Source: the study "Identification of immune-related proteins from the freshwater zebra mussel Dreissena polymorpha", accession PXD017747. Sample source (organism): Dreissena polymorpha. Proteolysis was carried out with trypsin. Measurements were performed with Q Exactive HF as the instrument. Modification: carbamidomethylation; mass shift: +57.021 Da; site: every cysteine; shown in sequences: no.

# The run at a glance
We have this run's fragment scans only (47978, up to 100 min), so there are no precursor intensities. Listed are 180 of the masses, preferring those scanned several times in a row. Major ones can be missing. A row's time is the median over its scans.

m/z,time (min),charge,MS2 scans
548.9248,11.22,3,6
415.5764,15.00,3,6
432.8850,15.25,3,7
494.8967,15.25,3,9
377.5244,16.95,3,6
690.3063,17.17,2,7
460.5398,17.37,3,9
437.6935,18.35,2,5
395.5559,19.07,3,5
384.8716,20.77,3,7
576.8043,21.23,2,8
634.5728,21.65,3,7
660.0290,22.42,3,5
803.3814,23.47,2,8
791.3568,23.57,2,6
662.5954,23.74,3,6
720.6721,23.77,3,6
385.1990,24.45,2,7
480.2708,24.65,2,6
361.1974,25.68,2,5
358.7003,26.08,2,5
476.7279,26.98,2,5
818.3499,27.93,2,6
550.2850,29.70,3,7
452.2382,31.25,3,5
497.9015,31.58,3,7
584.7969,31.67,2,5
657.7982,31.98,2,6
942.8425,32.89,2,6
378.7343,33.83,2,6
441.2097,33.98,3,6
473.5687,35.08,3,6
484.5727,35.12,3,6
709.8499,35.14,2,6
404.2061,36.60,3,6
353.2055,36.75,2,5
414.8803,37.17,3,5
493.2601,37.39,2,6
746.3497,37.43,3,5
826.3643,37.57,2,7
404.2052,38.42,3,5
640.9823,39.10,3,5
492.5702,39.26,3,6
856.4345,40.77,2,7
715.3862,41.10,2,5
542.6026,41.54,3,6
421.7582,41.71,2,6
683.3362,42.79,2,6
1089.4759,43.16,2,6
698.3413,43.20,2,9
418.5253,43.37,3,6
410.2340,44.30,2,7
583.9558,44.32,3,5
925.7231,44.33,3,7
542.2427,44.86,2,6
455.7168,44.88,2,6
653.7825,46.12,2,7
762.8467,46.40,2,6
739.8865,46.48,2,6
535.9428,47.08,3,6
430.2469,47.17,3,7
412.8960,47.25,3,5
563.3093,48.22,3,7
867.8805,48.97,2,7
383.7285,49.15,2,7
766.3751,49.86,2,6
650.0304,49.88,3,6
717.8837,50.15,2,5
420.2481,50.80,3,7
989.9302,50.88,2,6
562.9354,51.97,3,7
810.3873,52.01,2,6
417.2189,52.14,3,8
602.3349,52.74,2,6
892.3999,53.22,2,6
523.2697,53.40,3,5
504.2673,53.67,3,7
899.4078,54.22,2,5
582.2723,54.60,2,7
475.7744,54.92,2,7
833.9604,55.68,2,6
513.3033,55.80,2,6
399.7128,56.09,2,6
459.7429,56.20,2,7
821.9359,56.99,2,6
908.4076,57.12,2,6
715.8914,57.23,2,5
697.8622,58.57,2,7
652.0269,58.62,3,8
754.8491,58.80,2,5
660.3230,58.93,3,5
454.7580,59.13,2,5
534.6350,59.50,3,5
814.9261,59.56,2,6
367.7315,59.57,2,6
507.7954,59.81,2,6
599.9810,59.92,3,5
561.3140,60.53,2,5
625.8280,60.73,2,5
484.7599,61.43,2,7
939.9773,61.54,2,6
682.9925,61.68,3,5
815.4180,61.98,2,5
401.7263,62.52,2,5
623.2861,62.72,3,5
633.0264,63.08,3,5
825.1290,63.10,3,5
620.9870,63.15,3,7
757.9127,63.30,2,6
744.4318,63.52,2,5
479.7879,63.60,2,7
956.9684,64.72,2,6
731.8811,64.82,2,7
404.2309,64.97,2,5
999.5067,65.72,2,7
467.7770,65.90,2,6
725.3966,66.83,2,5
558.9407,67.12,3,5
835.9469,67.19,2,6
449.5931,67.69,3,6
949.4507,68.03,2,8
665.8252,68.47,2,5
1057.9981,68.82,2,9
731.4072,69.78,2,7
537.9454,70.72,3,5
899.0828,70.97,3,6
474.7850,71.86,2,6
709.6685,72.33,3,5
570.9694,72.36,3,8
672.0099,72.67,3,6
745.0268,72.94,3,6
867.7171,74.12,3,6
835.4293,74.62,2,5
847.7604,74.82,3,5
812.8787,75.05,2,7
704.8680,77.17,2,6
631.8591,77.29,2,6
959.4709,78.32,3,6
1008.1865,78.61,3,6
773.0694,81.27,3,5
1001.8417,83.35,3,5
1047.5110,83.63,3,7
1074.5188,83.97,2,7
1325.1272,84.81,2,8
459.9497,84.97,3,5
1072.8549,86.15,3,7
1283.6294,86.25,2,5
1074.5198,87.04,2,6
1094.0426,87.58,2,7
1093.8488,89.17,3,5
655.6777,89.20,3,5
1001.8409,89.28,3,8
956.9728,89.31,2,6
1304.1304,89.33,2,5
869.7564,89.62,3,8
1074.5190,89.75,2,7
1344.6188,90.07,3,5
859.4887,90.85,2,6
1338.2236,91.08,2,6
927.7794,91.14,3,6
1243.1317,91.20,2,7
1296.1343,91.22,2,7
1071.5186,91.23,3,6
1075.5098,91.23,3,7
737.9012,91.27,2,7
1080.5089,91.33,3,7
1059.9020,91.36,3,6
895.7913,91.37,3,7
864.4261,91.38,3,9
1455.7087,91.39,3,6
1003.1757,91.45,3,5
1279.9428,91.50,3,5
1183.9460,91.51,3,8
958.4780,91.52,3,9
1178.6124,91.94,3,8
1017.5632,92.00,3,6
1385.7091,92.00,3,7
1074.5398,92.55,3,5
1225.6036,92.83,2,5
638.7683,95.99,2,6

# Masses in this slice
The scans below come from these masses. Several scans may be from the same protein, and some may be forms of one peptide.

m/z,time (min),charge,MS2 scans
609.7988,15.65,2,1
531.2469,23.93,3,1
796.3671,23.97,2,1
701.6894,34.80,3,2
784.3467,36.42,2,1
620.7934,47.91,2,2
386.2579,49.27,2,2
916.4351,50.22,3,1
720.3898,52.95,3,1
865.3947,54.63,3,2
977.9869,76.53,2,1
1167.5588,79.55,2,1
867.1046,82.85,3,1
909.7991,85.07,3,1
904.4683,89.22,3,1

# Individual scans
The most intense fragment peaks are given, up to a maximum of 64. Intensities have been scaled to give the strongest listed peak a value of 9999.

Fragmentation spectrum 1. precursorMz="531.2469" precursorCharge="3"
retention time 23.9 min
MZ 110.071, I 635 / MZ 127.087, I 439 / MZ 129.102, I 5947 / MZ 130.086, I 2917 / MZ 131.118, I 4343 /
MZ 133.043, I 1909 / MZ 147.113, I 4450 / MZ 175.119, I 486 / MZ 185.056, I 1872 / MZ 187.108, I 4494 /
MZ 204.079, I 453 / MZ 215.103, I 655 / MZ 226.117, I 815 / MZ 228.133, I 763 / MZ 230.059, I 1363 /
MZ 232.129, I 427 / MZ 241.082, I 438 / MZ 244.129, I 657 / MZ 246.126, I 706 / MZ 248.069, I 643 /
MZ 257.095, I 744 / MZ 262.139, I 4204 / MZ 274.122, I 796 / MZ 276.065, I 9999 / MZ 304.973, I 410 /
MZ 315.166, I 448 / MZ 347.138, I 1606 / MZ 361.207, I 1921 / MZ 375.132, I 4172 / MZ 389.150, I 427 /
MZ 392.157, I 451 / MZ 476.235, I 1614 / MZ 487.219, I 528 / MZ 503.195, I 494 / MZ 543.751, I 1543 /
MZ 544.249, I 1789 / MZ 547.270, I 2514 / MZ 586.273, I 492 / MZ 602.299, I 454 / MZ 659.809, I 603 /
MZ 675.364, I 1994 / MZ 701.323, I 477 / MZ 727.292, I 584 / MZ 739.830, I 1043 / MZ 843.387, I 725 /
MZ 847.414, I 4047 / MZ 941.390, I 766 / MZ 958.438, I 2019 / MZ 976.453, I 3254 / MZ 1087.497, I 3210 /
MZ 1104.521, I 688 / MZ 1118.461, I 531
Peaks accounted for:
147.11  y1+ +K
262.14  y2+ +D
361.21  y3+ +V
476.24  y4+ +D
547.27  y5+ +A
675.36  y6+ +K
847.41  y8+ +GD
976.45  y9+ +E
1104.52  y10+ +Q
602.30  y11++ +V
659.81  y12++ +D
739.83  y13++ +C
274.12  b2+ +IC
389.15  b3+ +D
129.10  y1-H2O+
130.09  y1-NH3+
244.13  y2-H2O+
958.44  y9-H2O+
1087.50  y10-NH3+
543.75  y10-H2O++
544.25  y10-NH3++
246.13  a2+
187.11  int DV-CO
215.10  int DV
228.13  int VQ
248.07  int CD-CO
276.07  int CD
315.17  int DKA
375.13  int CDV
503.20  int CDVQ
133.04  immonium C(cam)
Rank 1: ICDVQEGDKADVDK, 99%

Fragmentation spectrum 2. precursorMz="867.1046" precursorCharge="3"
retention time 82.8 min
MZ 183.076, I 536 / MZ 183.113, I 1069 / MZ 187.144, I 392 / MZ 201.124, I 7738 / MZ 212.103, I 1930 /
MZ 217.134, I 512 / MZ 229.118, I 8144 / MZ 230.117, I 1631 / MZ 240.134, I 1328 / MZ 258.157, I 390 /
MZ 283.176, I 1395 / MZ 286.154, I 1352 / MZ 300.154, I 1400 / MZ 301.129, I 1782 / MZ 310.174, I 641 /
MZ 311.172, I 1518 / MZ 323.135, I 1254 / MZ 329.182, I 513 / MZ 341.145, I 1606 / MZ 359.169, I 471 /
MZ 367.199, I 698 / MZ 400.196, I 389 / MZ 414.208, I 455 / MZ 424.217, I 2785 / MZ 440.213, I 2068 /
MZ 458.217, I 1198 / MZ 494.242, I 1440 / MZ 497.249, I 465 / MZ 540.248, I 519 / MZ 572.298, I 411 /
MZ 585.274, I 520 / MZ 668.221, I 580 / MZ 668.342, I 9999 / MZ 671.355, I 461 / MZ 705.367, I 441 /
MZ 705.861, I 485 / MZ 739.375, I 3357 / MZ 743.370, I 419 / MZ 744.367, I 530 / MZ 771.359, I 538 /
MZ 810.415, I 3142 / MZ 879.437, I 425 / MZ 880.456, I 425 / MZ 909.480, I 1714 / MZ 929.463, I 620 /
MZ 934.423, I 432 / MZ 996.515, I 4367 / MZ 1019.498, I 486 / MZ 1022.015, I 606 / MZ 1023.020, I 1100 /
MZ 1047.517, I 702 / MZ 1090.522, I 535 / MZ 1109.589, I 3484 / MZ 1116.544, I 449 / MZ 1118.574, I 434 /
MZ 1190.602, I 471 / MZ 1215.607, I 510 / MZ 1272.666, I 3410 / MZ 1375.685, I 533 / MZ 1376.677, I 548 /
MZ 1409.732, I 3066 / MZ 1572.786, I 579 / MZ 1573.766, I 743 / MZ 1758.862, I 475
Peaks accounted for:
310.17  y2+ +YK
367.20  y3+ +G
424.22  y4+ +G
668.34  y6+ +PF
739.38  y7+ +A
810.42  y8+ +A
909.48  y9+ +V
996.52  y10+ +S
1109.59  y11+ +I
1272.67  y12+ +Y
1409.73  y13+ +H
705.37  y13++
1572.79  y14+ +Y
879.44  y16++ +NA
1022.02  y18++ +WV
229.12  b2+ +VE
300.15  b3+ +A
458.22  b5+ +GT
743.37  b7+ +VW
1190.60  b11+
440.21  b5-H2O+
201.12  a2+
240.13  int AAP
286.15  int VW
301.13  int YH
329.18  int AGTV
359.17  int PFGG
400.20  int WVN
Rank 1: VEAGTVWVNAYHYISVAAPFGGYK, 99%

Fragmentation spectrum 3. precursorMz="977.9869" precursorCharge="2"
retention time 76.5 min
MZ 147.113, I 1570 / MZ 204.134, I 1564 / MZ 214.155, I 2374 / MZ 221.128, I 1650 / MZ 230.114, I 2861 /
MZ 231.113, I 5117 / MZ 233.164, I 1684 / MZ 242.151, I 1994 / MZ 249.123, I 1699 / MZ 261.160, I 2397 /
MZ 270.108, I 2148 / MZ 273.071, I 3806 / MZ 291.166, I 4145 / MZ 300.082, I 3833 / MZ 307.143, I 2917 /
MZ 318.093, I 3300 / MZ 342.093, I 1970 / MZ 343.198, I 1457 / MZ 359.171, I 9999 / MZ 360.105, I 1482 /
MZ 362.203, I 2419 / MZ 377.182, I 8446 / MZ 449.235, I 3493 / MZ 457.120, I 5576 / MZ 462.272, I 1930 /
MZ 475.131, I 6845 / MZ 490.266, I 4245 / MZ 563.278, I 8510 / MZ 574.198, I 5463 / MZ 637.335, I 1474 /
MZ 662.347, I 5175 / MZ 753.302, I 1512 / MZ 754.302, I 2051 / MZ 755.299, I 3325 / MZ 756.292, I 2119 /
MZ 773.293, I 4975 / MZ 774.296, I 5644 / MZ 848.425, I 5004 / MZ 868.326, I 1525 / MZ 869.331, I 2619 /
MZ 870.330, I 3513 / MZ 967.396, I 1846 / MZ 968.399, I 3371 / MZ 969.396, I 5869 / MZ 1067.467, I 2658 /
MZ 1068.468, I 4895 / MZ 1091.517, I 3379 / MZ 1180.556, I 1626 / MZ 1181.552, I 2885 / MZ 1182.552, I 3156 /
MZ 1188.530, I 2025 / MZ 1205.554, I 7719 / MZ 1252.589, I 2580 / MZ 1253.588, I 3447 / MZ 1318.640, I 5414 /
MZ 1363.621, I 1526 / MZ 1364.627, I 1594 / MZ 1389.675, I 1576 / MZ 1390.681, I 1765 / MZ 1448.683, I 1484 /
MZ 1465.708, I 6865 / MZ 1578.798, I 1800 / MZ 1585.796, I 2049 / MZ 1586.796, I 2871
Peaks accounted for:
147.11  y1+ +K
204.13  y2+ +G
291.17  y3+ +S
362.20  y4+ +A
449.24  y5+ +S
563.28  y6+ +N
662.35  y7+ +V
848.43  y8+ +W
1091.52  y10+ +NE
1205.55  y11+ +N
1318.64  y12+ +I
1465.71  y13+ +F
1578.80  y14+ +I
249.12  b2+ +FT
377.18  b3+ +Q
490.27  b4+ +I
637.34  b5+ +F
1188.53  y11-NH3+
1448.68  y13-NH3+
231.11  b2-H2O+
359.17  b3-H2O+
221.13  a2+
462.27  a4+
214.16  int QI-CO
230.11  int TQ
233.16  int IF-CO
242.15  int QI
261.16  int IF
343.20  int TQI
Rank 1: FTQIFINNEWVNSASGK, 99%

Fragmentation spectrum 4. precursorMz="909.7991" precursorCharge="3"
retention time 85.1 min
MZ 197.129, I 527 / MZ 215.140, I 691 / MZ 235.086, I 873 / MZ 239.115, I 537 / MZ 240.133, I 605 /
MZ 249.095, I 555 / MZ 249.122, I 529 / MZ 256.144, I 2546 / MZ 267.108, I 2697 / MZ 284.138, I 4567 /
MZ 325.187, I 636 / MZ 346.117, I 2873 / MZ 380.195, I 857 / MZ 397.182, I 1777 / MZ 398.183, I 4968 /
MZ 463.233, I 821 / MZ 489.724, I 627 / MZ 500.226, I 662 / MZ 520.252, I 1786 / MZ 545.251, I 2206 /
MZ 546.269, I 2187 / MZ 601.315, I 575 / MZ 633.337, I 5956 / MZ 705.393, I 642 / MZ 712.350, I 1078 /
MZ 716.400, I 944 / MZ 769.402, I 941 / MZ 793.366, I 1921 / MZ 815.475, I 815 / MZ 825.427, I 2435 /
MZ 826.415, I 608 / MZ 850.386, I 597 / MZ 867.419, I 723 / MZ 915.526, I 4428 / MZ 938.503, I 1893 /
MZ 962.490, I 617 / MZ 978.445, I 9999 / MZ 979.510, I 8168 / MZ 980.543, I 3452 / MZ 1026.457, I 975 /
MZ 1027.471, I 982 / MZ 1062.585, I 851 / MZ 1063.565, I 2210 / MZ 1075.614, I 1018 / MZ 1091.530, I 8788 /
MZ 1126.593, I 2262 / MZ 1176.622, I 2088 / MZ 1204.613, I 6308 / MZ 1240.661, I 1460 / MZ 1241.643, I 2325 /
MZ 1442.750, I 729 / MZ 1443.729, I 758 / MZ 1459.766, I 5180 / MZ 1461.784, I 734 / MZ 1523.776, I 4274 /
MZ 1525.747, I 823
Peaks accounted for:
769.40  y6+
979.51  y8+ +PI
1126.59  y9+ +F
1240.66  y10+ +N
1523.78  y12+ +PW
267.11  b2+ +HE
463.23  b4+ +PV
520.25  b5+ +G
633.34  b6+ +I
793.37  b7+ +C
397.18  b7++
850.39  b8+ +G
978.45  b9+ +Q
489.72  b9++
1091.53  b10+ +I
546.27  b10++
1204.61  b11+ +I
705.39  y6-CH4SO+
915.53  y8-CH4SO+
962.49  y8-NH3+
1459.77  y12-CH4SO+
249.10  b2-H2O+
239.12  a2+
1176.62  a11+
197.13  int PV
215.14  int TL
249.12  int FT
256.14  int PW-CO
284.14  int PW
325.19  int PIN
346.12  int CGQ
398.18  int PWN
545.25  int PWNF
Rank 1: HEPVGICGQIIPWNFPINM(+15.99)FTLK, 99%

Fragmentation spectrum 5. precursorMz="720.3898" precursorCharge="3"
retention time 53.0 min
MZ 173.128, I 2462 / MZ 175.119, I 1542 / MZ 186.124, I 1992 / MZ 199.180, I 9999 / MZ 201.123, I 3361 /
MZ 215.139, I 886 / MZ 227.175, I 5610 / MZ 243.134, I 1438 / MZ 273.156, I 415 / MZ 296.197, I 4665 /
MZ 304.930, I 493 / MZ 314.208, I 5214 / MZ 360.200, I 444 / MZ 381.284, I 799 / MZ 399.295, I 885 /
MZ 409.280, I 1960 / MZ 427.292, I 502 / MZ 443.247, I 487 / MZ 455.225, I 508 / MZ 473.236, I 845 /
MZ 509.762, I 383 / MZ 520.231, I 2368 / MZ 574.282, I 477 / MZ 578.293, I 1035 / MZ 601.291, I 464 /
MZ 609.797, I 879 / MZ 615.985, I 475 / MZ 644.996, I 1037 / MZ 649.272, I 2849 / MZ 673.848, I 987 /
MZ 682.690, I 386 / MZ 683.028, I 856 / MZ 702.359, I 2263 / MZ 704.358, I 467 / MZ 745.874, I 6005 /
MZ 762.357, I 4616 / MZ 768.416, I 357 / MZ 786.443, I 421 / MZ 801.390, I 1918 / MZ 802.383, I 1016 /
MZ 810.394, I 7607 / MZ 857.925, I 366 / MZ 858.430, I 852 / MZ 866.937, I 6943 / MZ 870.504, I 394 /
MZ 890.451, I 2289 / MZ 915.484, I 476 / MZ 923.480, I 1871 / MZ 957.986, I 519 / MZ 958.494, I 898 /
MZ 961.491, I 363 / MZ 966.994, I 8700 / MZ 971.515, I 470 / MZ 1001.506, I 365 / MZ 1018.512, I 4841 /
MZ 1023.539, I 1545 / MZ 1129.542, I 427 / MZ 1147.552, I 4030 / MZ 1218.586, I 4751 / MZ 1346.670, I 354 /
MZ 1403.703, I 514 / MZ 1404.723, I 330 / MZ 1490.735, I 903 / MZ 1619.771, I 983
Peaks accounted for:
175.12  y1+ +R
360.20  y4+ +GGA
520.23  y5+ +C
649.27  y6+ +E
762.36  y7+ +L
890.45  y8+ +K
961.49  y9+ +A
1018.51  y10+ +G
509.76  y10++
1147.55  y11+ +E
574.28  y11++
1218.59  y12+ +A
609.80  y12++
673.85  y13++ +K
1403.70  y14+ +G
702.36  y14++
1490.74  y15+ +S
745.87  y15++
1619.77  y16+ +E
810.39  y16++
866.94  y17++ +I
923.48  y18++ +L
615.99  y18+++
966.99  y19++ +S
645.00  y19+++
1023.54  y20++ +L
682.69  y20+++
227.18  b2+ +IL
314.21  b3+ +S
427.29  b4+ +L
1129.54  y11-H2O+
601.29  y12-NH3++
801.39  y16-H2O++
857.93  y17-H2O++
858.43  y17-NH3++
957.99  y19-H2O++
296.20  b3-H2O+
409.28  b4-H2O+
199.18  a2+
399.30  a4+
173.13  int LS-CO
186.12  int GK
201.12  int LS
215.14  int IE-CO
243.13  int IE
273.16  int SGK
443.25  int SLIE
683.03  y20+++ isotope
958.49  y19-H2O++ isotope
Rank 1: ILSLIESGKAEGAKLECGGAR, 99%

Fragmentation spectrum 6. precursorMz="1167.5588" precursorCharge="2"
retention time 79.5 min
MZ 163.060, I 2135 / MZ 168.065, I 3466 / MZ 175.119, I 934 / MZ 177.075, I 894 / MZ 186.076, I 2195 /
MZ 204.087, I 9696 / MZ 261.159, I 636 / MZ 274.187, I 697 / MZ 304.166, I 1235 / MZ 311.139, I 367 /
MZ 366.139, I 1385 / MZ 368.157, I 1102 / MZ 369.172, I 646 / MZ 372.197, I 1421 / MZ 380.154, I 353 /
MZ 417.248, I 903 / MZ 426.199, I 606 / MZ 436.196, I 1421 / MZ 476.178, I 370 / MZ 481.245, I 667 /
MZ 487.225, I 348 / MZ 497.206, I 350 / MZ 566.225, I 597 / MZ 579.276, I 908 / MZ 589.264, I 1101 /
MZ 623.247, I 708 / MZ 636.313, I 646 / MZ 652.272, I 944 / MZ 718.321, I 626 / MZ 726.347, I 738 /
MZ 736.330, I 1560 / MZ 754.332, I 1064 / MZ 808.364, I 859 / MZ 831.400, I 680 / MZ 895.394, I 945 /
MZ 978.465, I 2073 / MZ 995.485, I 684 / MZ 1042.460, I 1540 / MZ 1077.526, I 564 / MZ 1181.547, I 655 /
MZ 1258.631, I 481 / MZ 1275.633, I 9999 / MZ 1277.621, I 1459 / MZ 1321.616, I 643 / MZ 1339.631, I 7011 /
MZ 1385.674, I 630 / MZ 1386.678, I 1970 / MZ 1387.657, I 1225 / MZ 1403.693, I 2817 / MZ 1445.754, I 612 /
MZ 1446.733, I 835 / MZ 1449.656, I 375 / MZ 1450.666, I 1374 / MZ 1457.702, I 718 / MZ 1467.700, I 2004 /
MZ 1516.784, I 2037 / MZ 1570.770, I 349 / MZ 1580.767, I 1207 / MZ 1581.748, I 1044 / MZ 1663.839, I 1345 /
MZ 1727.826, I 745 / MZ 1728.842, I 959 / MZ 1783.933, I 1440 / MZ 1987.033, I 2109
Peaks accounted for:
175.12  y1+ +R
436.20  y3+ +NM(+15.99)
652.27  y5+ +TD
808.36  y7+ +GV
895.39  y8+ +S
1042.46  y9+ +F
1339.63  y12+ +PTV
1467.70  y13+ +Q
1580.77  y14+ +I
1727.83  y15+ +F
754.33  b7+
995.49  b9+ +IQ
372.20  y3-CH4SO+
487.23  y4-CH4SO+
831.40  y8-CH4SO+
1077.53  y10-CH4SO+
1321.62  y12-H2O+
1403.69  y13-CH4SO+
1449.66  y13-H2O+
1450.67  y13-NH3+
1516.78  y14-CH4SO+
1663.84  y15-CH4SO+
369.17  b4-H2O+
426.20  b5-H2O+
589.26  b6-H2O+
736.33  b7-H2O+
978.47  b9-NH3+
1275.63  b12-NH3+
726.35  a7+
261.16  int FI
311.14  int YF
368.16  int GYF
481.25  int GYFI
497.21  int EGYF
1728.84  y15+ isotope
Rank 1: LGSEGYFIQPTVFSGVTDNM(+15.99)R, 99%

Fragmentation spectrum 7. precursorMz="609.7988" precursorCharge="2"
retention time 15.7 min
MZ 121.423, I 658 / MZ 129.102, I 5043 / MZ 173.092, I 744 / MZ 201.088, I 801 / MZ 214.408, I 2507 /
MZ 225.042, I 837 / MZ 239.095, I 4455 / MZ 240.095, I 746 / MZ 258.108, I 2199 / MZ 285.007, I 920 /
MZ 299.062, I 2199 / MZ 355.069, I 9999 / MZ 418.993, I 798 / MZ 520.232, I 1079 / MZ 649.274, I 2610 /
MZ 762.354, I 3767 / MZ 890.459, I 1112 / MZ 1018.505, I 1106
Relative to scan 5, this peptide measures about 940.56 Da lighter. Recurring here: that scan's y5+, y6+, y7+, y8+ and y10+.
Peaks accounted for:
520.23  y5+
649.27  y6+ +E
762.35  y7+ +L
890.46  y8+ +K
1018.51  y10+ +GA
201.09  b2+ +AE
258.11  b3+ +G
240.10  b3-H2O+
173.09  a2+
Rank 1: AEGAKLECGGAR, 99%

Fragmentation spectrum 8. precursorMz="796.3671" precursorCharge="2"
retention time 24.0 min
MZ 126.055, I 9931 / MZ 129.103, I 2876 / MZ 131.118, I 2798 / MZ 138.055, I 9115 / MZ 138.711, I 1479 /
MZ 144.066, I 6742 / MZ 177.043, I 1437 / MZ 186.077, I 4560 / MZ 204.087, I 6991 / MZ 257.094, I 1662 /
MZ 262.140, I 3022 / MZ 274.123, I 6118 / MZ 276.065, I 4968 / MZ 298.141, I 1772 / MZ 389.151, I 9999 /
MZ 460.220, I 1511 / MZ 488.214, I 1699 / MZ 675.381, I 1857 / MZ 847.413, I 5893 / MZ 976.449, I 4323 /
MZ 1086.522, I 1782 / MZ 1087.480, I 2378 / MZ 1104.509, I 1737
Same neutral mass as scan 1, in a different charge state and at about the same time. The peaks in common include that scan's b2+, b3+, y2+, y6+, y8+, y9+ and y10+.
Peaks accounted for:
262.14  y2+ +DK
675.38  y6+
847.41  y8+ +GD
976.45  y9+ +E
1104.51  y10+ +Q
274.12  b2+ +IC
389.15  b3+ +D
488.21  b4+ +V
129.10  y1-H2O+
1086.52  y10-H2O+
1087.48  y10-NH3+
460.22  a4+
276.07  int CD
Rank 1: ICDVQEGDKADVDK, 99%

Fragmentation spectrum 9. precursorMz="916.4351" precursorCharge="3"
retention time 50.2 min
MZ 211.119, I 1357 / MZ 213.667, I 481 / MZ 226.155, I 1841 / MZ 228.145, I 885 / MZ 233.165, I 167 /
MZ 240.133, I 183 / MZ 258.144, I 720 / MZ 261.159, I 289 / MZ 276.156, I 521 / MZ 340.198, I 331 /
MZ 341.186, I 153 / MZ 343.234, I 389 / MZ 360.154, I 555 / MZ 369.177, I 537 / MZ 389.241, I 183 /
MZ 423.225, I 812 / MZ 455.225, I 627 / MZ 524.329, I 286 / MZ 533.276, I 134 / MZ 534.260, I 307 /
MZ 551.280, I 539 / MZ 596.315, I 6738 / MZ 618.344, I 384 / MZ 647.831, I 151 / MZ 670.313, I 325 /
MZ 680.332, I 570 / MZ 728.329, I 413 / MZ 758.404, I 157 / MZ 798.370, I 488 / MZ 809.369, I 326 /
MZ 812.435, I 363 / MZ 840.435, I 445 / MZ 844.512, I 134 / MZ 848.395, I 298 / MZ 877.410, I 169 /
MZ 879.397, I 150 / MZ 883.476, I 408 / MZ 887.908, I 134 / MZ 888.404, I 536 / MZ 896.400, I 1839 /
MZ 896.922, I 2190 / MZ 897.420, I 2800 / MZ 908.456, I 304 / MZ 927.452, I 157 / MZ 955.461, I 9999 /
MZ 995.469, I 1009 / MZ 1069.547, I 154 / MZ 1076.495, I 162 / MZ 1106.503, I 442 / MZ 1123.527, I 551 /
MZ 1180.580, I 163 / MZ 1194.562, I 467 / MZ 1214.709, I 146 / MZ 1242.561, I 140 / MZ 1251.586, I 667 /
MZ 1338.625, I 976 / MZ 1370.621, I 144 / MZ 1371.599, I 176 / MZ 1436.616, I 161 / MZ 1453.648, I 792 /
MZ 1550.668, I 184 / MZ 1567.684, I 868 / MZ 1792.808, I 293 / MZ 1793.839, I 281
Peaks accounted for:
276.16  y2+ +EK
423.23  y3+ +F
551.28  y4+ +Q
680.33  y5+ +E
809.37  y6+ +E
896.40  y7+ +S
995.47  y8+ +V
1123.53  y9+ +Q
1194.56  y10+ +A
1251.59  y11+ +G
1338.63  y12+ +S
1453.65  y13+ +D
1567.68  y14+ +N
848.40  y15++ +K
896.92  y16++ +P
1076.50  y19++ +PFD
228.15  b2+ +AR
596.32  b6+
840.44  b8+ +PF
955.46  b9+ +D
647.83  b12++ +PKN
258.14  y2-H2O+
533.28  y4-H2O+
534.26  y4-NH3+
1106.50  y9-NH3+
1436.62  y13-NH3+
1550.67  y14-NH3+
887.91  y16-H2O++
888.40  y16-NH3++
211.12  b2-NH3+
226.16  int PK
340.20  int PKN
360.15  int DPF
369.18  int PVGD
455.23  int DPKN
897.42  y16++ isotope
Rank 1: ARPVGDPFDPKNDSGAQVSEEQFEK, 99%

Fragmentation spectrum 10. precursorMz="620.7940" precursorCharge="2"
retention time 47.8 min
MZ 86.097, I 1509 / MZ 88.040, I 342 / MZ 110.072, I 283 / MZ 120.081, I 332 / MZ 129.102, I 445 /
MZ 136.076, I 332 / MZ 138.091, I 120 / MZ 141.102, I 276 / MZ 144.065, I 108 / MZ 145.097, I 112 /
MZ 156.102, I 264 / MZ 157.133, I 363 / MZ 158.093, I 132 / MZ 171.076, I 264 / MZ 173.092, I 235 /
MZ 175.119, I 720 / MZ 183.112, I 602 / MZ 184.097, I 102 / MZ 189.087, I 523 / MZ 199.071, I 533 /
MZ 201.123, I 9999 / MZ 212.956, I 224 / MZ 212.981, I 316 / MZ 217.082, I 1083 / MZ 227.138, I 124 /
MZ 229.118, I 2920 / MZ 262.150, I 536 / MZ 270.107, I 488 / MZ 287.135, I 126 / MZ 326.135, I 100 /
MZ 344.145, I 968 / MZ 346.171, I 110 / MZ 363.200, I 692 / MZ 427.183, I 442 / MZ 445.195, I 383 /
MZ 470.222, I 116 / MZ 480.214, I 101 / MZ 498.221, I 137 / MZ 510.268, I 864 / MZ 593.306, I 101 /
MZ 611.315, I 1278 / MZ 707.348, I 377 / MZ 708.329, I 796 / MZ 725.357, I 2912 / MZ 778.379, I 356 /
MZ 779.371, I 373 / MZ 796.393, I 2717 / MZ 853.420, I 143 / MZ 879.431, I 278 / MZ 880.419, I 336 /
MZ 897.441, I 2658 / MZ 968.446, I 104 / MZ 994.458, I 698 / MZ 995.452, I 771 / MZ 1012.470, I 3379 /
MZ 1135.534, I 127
Peaks accounted for:
175.12  y1+ +R
262.15  y2+ +S
363.20  y3+ +T
510.27  y4+ +F
611.32  y5+ +T
725.36  y6+ +N
796.39  y7+ +A
897.44  y8+ +T
1012.47  y9+ +D
229.12  b2+ +DL
344.15  b3+ +D
445.20  b4+ +T
158.09  y1-NH3+
346.17  y3-NH3+
593.31  y5-H2O+
707.35  y6-H2O+
708.33  y6-NH3+
778.38  y7-H2O+
779.37  y7-NH3+
879.43  y8-H2O+
880.42  y8-NH3+
994.46  y9-H2O+
995.45  y9-NH3+
326.14  b3-H2O+
427.18  b4-H2O+
498.22  b5-H2O+
88.04  a1+
201.12  a2+
145.10  int TA-CO
171.08  int TS-H2O
173.09  int TA
189.09  int TS
199.07  int DT-H2O
217.08  int DT
287.14  int TAN
86.10  immonium L/I
120.08  immonium F
Rank 1: DLDTANTFTSR, 99%

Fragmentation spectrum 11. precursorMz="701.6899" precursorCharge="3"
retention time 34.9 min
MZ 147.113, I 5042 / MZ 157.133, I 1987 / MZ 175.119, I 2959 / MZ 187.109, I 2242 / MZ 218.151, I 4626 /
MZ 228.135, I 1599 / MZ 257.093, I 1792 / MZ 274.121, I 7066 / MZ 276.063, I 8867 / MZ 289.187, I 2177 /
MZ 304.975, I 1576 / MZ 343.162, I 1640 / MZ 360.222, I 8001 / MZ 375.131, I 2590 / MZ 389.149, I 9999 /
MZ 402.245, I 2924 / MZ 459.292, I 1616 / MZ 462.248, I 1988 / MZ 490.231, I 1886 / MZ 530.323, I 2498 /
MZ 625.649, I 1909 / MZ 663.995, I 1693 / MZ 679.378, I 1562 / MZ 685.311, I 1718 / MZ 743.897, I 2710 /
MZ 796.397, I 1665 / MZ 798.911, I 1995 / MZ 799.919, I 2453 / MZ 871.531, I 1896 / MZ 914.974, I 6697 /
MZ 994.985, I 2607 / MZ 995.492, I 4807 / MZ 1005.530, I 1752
Peaks accounted for:
147.11  y1+ +K
218.15  y2+ +A
289.19  y3+ +A
360.22  y4+ +A
459.29  y5+ +V
530.32  y6+ +A
871.53  y9+ +VNK
679.38  y14++
743.90  y15++ +E
914.97  y18++ +DVQ
994.99  y19++ +C
274.12  b2+ +IC
389.15  b3+ +D
798.91  y16-H2O++
228.14  int VQ
276.06  int CD
343.16  int DVQ
375.13  int CDV
995.49  y19++ isotope
Rank 1: ICDVQEGDKADVNKAVAAAK isolated at M+1, 99%

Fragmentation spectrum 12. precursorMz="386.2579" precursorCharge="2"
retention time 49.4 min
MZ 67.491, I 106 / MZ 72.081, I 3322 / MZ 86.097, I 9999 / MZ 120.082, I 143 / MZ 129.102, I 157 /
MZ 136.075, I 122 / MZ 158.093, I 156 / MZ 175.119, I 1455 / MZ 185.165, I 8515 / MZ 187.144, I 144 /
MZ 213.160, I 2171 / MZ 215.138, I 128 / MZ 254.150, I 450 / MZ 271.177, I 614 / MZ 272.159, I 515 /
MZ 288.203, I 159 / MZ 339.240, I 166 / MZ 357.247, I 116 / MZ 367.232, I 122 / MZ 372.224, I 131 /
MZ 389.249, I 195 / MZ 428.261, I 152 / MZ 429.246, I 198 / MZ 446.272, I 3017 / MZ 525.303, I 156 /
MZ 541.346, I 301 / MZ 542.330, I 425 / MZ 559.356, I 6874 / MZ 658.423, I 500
Peaks accounted for:
175.12  y1+ +R
288.20  y2+ +I
389.25  y3+ +T
446.27  y4+ +G
559.36  y5+ +L
658.42  y6+ +V
213.16  b2+ +LV
158.09  y1-NH3+
271.18  y2-NH3+
372.22  y3-NH3+
428.26  y4-H2O+
429.25  y4-NH3+
541.35  y5-H2O+
542.33  y5-NH3+
185.17  a2+
187.14  int TI-CO
215.14  int TI
254.15  int LGT-H2O
272.16  int LGT
72.08  immonium V
86.10  immonium L/I
Rank 1: LVLGTIR, 98%

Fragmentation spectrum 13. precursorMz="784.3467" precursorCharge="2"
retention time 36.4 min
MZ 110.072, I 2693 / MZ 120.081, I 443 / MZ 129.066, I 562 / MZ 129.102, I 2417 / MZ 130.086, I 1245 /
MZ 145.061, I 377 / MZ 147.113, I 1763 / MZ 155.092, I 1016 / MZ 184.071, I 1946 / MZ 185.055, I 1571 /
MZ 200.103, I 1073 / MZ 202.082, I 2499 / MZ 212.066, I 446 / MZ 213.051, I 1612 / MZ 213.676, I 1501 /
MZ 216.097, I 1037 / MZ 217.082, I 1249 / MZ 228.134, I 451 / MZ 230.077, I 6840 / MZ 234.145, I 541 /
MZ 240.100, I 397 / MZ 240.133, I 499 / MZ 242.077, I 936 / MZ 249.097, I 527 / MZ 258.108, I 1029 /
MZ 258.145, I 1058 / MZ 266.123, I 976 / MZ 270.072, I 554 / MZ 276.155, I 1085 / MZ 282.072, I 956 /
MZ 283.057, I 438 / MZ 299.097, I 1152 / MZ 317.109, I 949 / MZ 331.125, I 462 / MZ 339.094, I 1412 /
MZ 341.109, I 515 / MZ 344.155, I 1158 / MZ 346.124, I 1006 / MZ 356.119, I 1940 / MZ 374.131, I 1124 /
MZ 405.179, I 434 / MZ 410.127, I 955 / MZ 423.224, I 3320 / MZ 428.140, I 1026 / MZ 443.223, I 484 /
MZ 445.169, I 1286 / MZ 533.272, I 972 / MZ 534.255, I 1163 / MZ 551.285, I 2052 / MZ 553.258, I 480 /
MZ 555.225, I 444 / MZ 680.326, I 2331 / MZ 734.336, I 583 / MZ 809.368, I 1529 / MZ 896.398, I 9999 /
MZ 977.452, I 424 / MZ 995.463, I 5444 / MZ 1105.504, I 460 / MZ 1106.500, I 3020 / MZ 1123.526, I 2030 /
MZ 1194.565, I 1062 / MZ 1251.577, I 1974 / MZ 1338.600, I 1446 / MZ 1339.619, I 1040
Against scan 9, the neutral mass is about 1179.60 Da lighter. The peaks in common include scan 9's y4+, y5+, y6+, y7+, y8+, y9+, y10+ and y11+.
Peaks accounted for:
147.11  y1+ +K
276.16  y2+ +E
423.22  y3+ +F
551.29  y4+ +Q
680.33  y5+ +E
809.37  y6+ +E
896.40  y7+ +S
995.46  y8+ +V
1123.53  y9+ +Q
1194.57  y10+ +A
1251.58  y11+ +G
230.08  b2+ +ND
317.11  b3+ +S
374.13  b4+ +G
445.17  b5+ +A
129.10  y1-H2O+
130.09  y1-NH3+
258.15  y2-H2O+
533.27  y4-H2O+
534.26  y4-NH3+
977.45  y8-H2O+
1106.50  y9-NH3+
553.26  y9-H2O++
212.07  b2-H2O+
213.05  b2-NH3+
299.10  b3-H2O+
356.12  b4-H2O+
428.14  b5-NH3+
202.08  a2+
129.07  int GA
145.06  int SG
200.10  int AQ
216.10  int SGA
217.08  int SE
228.13  int QV
240.10  int EQ-H2O
258.11  int EQ
331.13  int DSGA
344.16  int SGAQ
346.12  int SEE
405.18  int EQF
120.08  immonium F
Rank 1: NDSGAQVSEEQFEK, 99%

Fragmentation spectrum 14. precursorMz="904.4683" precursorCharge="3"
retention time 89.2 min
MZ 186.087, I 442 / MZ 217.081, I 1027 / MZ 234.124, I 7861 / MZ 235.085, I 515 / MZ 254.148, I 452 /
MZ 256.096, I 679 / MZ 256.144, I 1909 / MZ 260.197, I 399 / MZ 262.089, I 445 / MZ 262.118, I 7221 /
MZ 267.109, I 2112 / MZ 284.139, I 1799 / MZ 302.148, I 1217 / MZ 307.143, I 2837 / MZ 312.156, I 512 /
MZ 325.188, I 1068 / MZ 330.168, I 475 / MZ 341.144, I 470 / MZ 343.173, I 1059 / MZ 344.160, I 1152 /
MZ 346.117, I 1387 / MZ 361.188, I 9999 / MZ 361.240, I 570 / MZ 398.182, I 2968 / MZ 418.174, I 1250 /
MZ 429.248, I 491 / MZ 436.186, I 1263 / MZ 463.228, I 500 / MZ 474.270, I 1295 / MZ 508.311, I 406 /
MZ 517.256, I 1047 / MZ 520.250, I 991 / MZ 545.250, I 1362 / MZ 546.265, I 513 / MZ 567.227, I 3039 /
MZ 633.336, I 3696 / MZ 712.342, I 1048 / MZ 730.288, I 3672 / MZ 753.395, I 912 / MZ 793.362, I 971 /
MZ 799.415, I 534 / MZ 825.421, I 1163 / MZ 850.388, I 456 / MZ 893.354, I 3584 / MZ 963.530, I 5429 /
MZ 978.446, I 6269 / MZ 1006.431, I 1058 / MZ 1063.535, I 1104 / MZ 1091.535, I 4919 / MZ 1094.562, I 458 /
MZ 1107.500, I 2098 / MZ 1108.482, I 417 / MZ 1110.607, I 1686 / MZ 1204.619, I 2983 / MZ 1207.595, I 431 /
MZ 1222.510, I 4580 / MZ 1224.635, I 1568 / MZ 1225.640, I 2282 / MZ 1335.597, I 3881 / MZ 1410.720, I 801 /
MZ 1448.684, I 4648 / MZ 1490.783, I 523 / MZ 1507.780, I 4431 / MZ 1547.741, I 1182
Compared with scan 4, the neutral mass is about 15.99 Da lighter. Shared peaks include that scan's b5+, b6+, b7+, b8+, b9+, b10+, b10++ and b11+. Moved by the same mass: scan 4's y6+ to 753.40, y8+ to 963.53, y9+ to 1110.61, y12+ to 1507.78.
Peaks accounted for:
260.20  y2+ +LK
361.24  y3+ +T
508.31  y4+ +F
753.40  y6+ +NM
963.53  y8+ +PI
1110.61  y9+ +F
1224.64  y10+ +N
1410.72  y11+ +W
1507.78  y12+ +P
267.11  b2+ +HE
463.23  b4+ +PV
520.25  b5+ +G
633.34  b6+ +I
793.36  b7+ +C
850.39  b8+ +G
978.45  b9+ +Q
1091.54  b10+ +I
546.27  b10++
1204.62  b11+ +I
1063.54  a10+
254.15  int PVG
325.19  int PIN
346.12  int CGQ
398.18  int PWN
545.25  int PWNF
1225.64  y10+ isotope
Rank 1: HEPVGICGQIIPWNFPINMFTLK, 99%
Looks chimeric with: NFVLLDTLYYMECK (2+, m/z 904.93): b2+ 262.12, y2+ 307.14, b3+ 361.19, y3+ 436.19, b4+ 474.27, y4+ 567.23, y5+ 730.29, y6+ 893.35, y7+ 1006.43, y9+ 1222.51, y10+ 1335.60, y11+ 1448.68, y12+ 1547.74

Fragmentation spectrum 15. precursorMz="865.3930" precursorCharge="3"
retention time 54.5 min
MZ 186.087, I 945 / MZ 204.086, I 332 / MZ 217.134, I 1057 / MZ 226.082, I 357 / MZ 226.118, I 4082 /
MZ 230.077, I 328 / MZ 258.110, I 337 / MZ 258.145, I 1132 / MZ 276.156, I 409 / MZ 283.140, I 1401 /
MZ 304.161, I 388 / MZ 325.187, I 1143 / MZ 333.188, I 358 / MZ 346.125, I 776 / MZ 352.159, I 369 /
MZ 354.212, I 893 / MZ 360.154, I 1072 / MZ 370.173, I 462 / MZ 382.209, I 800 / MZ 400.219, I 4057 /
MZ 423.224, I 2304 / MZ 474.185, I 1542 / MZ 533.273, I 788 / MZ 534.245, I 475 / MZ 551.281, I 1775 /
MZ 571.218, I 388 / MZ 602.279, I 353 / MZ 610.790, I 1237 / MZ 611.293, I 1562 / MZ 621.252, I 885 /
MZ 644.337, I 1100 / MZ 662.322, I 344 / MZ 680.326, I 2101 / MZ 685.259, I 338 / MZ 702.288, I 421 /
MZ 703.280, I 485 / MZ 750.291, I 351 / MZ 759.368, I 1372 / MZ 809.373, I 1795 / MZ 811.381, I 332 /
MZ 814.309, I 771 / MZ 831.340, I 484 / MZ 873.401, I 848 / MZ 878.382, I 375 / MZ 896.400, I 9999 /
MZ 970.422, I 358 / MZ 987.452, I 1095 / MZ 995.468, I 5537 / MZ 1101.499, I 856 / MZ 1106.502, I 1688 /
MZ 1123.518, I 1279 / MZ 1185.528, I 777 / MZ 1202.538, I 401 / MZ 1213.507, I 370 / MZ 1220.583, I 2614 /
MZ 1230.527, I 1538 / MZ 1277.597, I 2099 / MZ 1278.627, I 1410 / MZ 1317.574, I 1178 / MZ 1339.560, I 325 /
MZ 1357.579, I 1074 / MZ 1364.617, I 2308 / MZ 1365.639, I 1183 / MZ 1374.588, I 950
Peaks accounted for:
276.16  y2+ +EK
423.22  y3+ +F
551.28  y4+ +Q
680.33  y5+ +E
809.37  y6+ +E
896.40  y7+ +S
995.47  y8+ +V
1123.52  y9+ +Q
1220.58  y10+ +P
610.79  y10++
1277.60  y11+ +G
1364.62  y12+ +S
400.22  b4+
644.34  b6+ +PF
759.37  b7+ +D
873.40  b8+ +N
987.45  b9+ +N
1101.50  b10+ +N
1230.53  b11+ +E
1317.57  b12+ +S
1374.59  b13+ +G
258.15  y2-H2O+
533.27  y4-H2O+
662.32  y5-H2O+
878.38  y7-H2O+
1106.50  y9-NH3+
602.28  y10-NH3++
382.21  b4-H2O+
970.42  b9-NH3+
1213.51  b11-NH3+
1357.58  b13-NH3+
1202.54  a11+
226.12  int PQ
230.08  int DN
258.11  int EQ
283.14  int GPQ
325.19  int PQV
346.13  int SEE
360.15  int DPF
370.17  int SGPQ
474.19  int SEEQ
702.29  int PFDNNN
611.29  y10++ isotope
Rank 1: KVGDPFDNNNESGPQVSEEQFEK, 99%

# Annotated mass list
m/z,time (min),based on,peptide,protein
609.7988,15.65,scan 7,AEGAKLECGGAR,Omega-crystallin (A0A9D4GGH5)
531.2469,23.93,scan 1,ICDVQEGDKADVDK,Omega-crystallin (A0A9D4GGH5)
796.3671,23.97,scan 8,ICDVQEGDKADVDK,Omega-crystallin (A0A9D4GGH5)
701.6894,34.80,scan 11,ICDVQEGDKADVNKAVAAAK isolated at M+1,a variant or close relative of Omega-crystallin (A0A9D4GGH5)
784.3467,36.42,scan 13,NDSGAQVSEEQFEK,Omega-crystallin (A0A9D4GGH5)
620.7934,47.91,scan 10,DLDTANTFTSR,Omega-crystallin (A0A9D4GGH5)
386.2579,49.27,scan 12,LVLGTIR,Omega-crystallin (A0A9D4GGH5)
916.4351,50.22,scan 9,ARPVGDPFDPKNDSGAQVSEEQFEK,Omega-crystallin (A0A9D4GGH5)
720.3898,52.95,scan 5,ILSLIESGKAEGAKLECGGAR,Omega-crystallin (A0A9D4GGH5)
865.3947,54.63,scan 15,KVGDPFDNNNESGPQVSEEQFEK,a variant or close relative of Omega-crystallin (A0A9D4GGH5)
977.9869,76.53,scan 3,FTQIFINNEWVNSASGK,Omega-crystallin (A0A9D4GGH5)
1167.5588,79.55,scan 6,LGSEGYFIQPTVFSGVTDNM(+15.99)R,a variant or close relative of Omega-crystallin (A0A9D4GGH5)
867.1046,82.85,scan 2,VEAGTVWVNAYHYISVAAPFGGYK,a variant or close relative of Omega-crystallin (A0A9D4GGH5)
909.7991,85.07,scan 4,HEPVGICGQIIPWNFPINM(+15.99)FTLK,a variant or close relative of Omega-crystallin (A0A9D4GGH5)
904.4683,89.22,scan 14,HEPVGICGQIIPWNFPINMFTLK,a variant or close relative of Omega-crystallin (A0A9D4GGH5)

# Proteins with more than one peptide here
- Scans 1, 2, 3, 4, 5, 6, 7, 8, 9, 10, 11, 12, 13, 14 and 15: 13 peptides of Omega-crystallin (DPMN_143512, A0A9D4GGH5) or of its close relatives.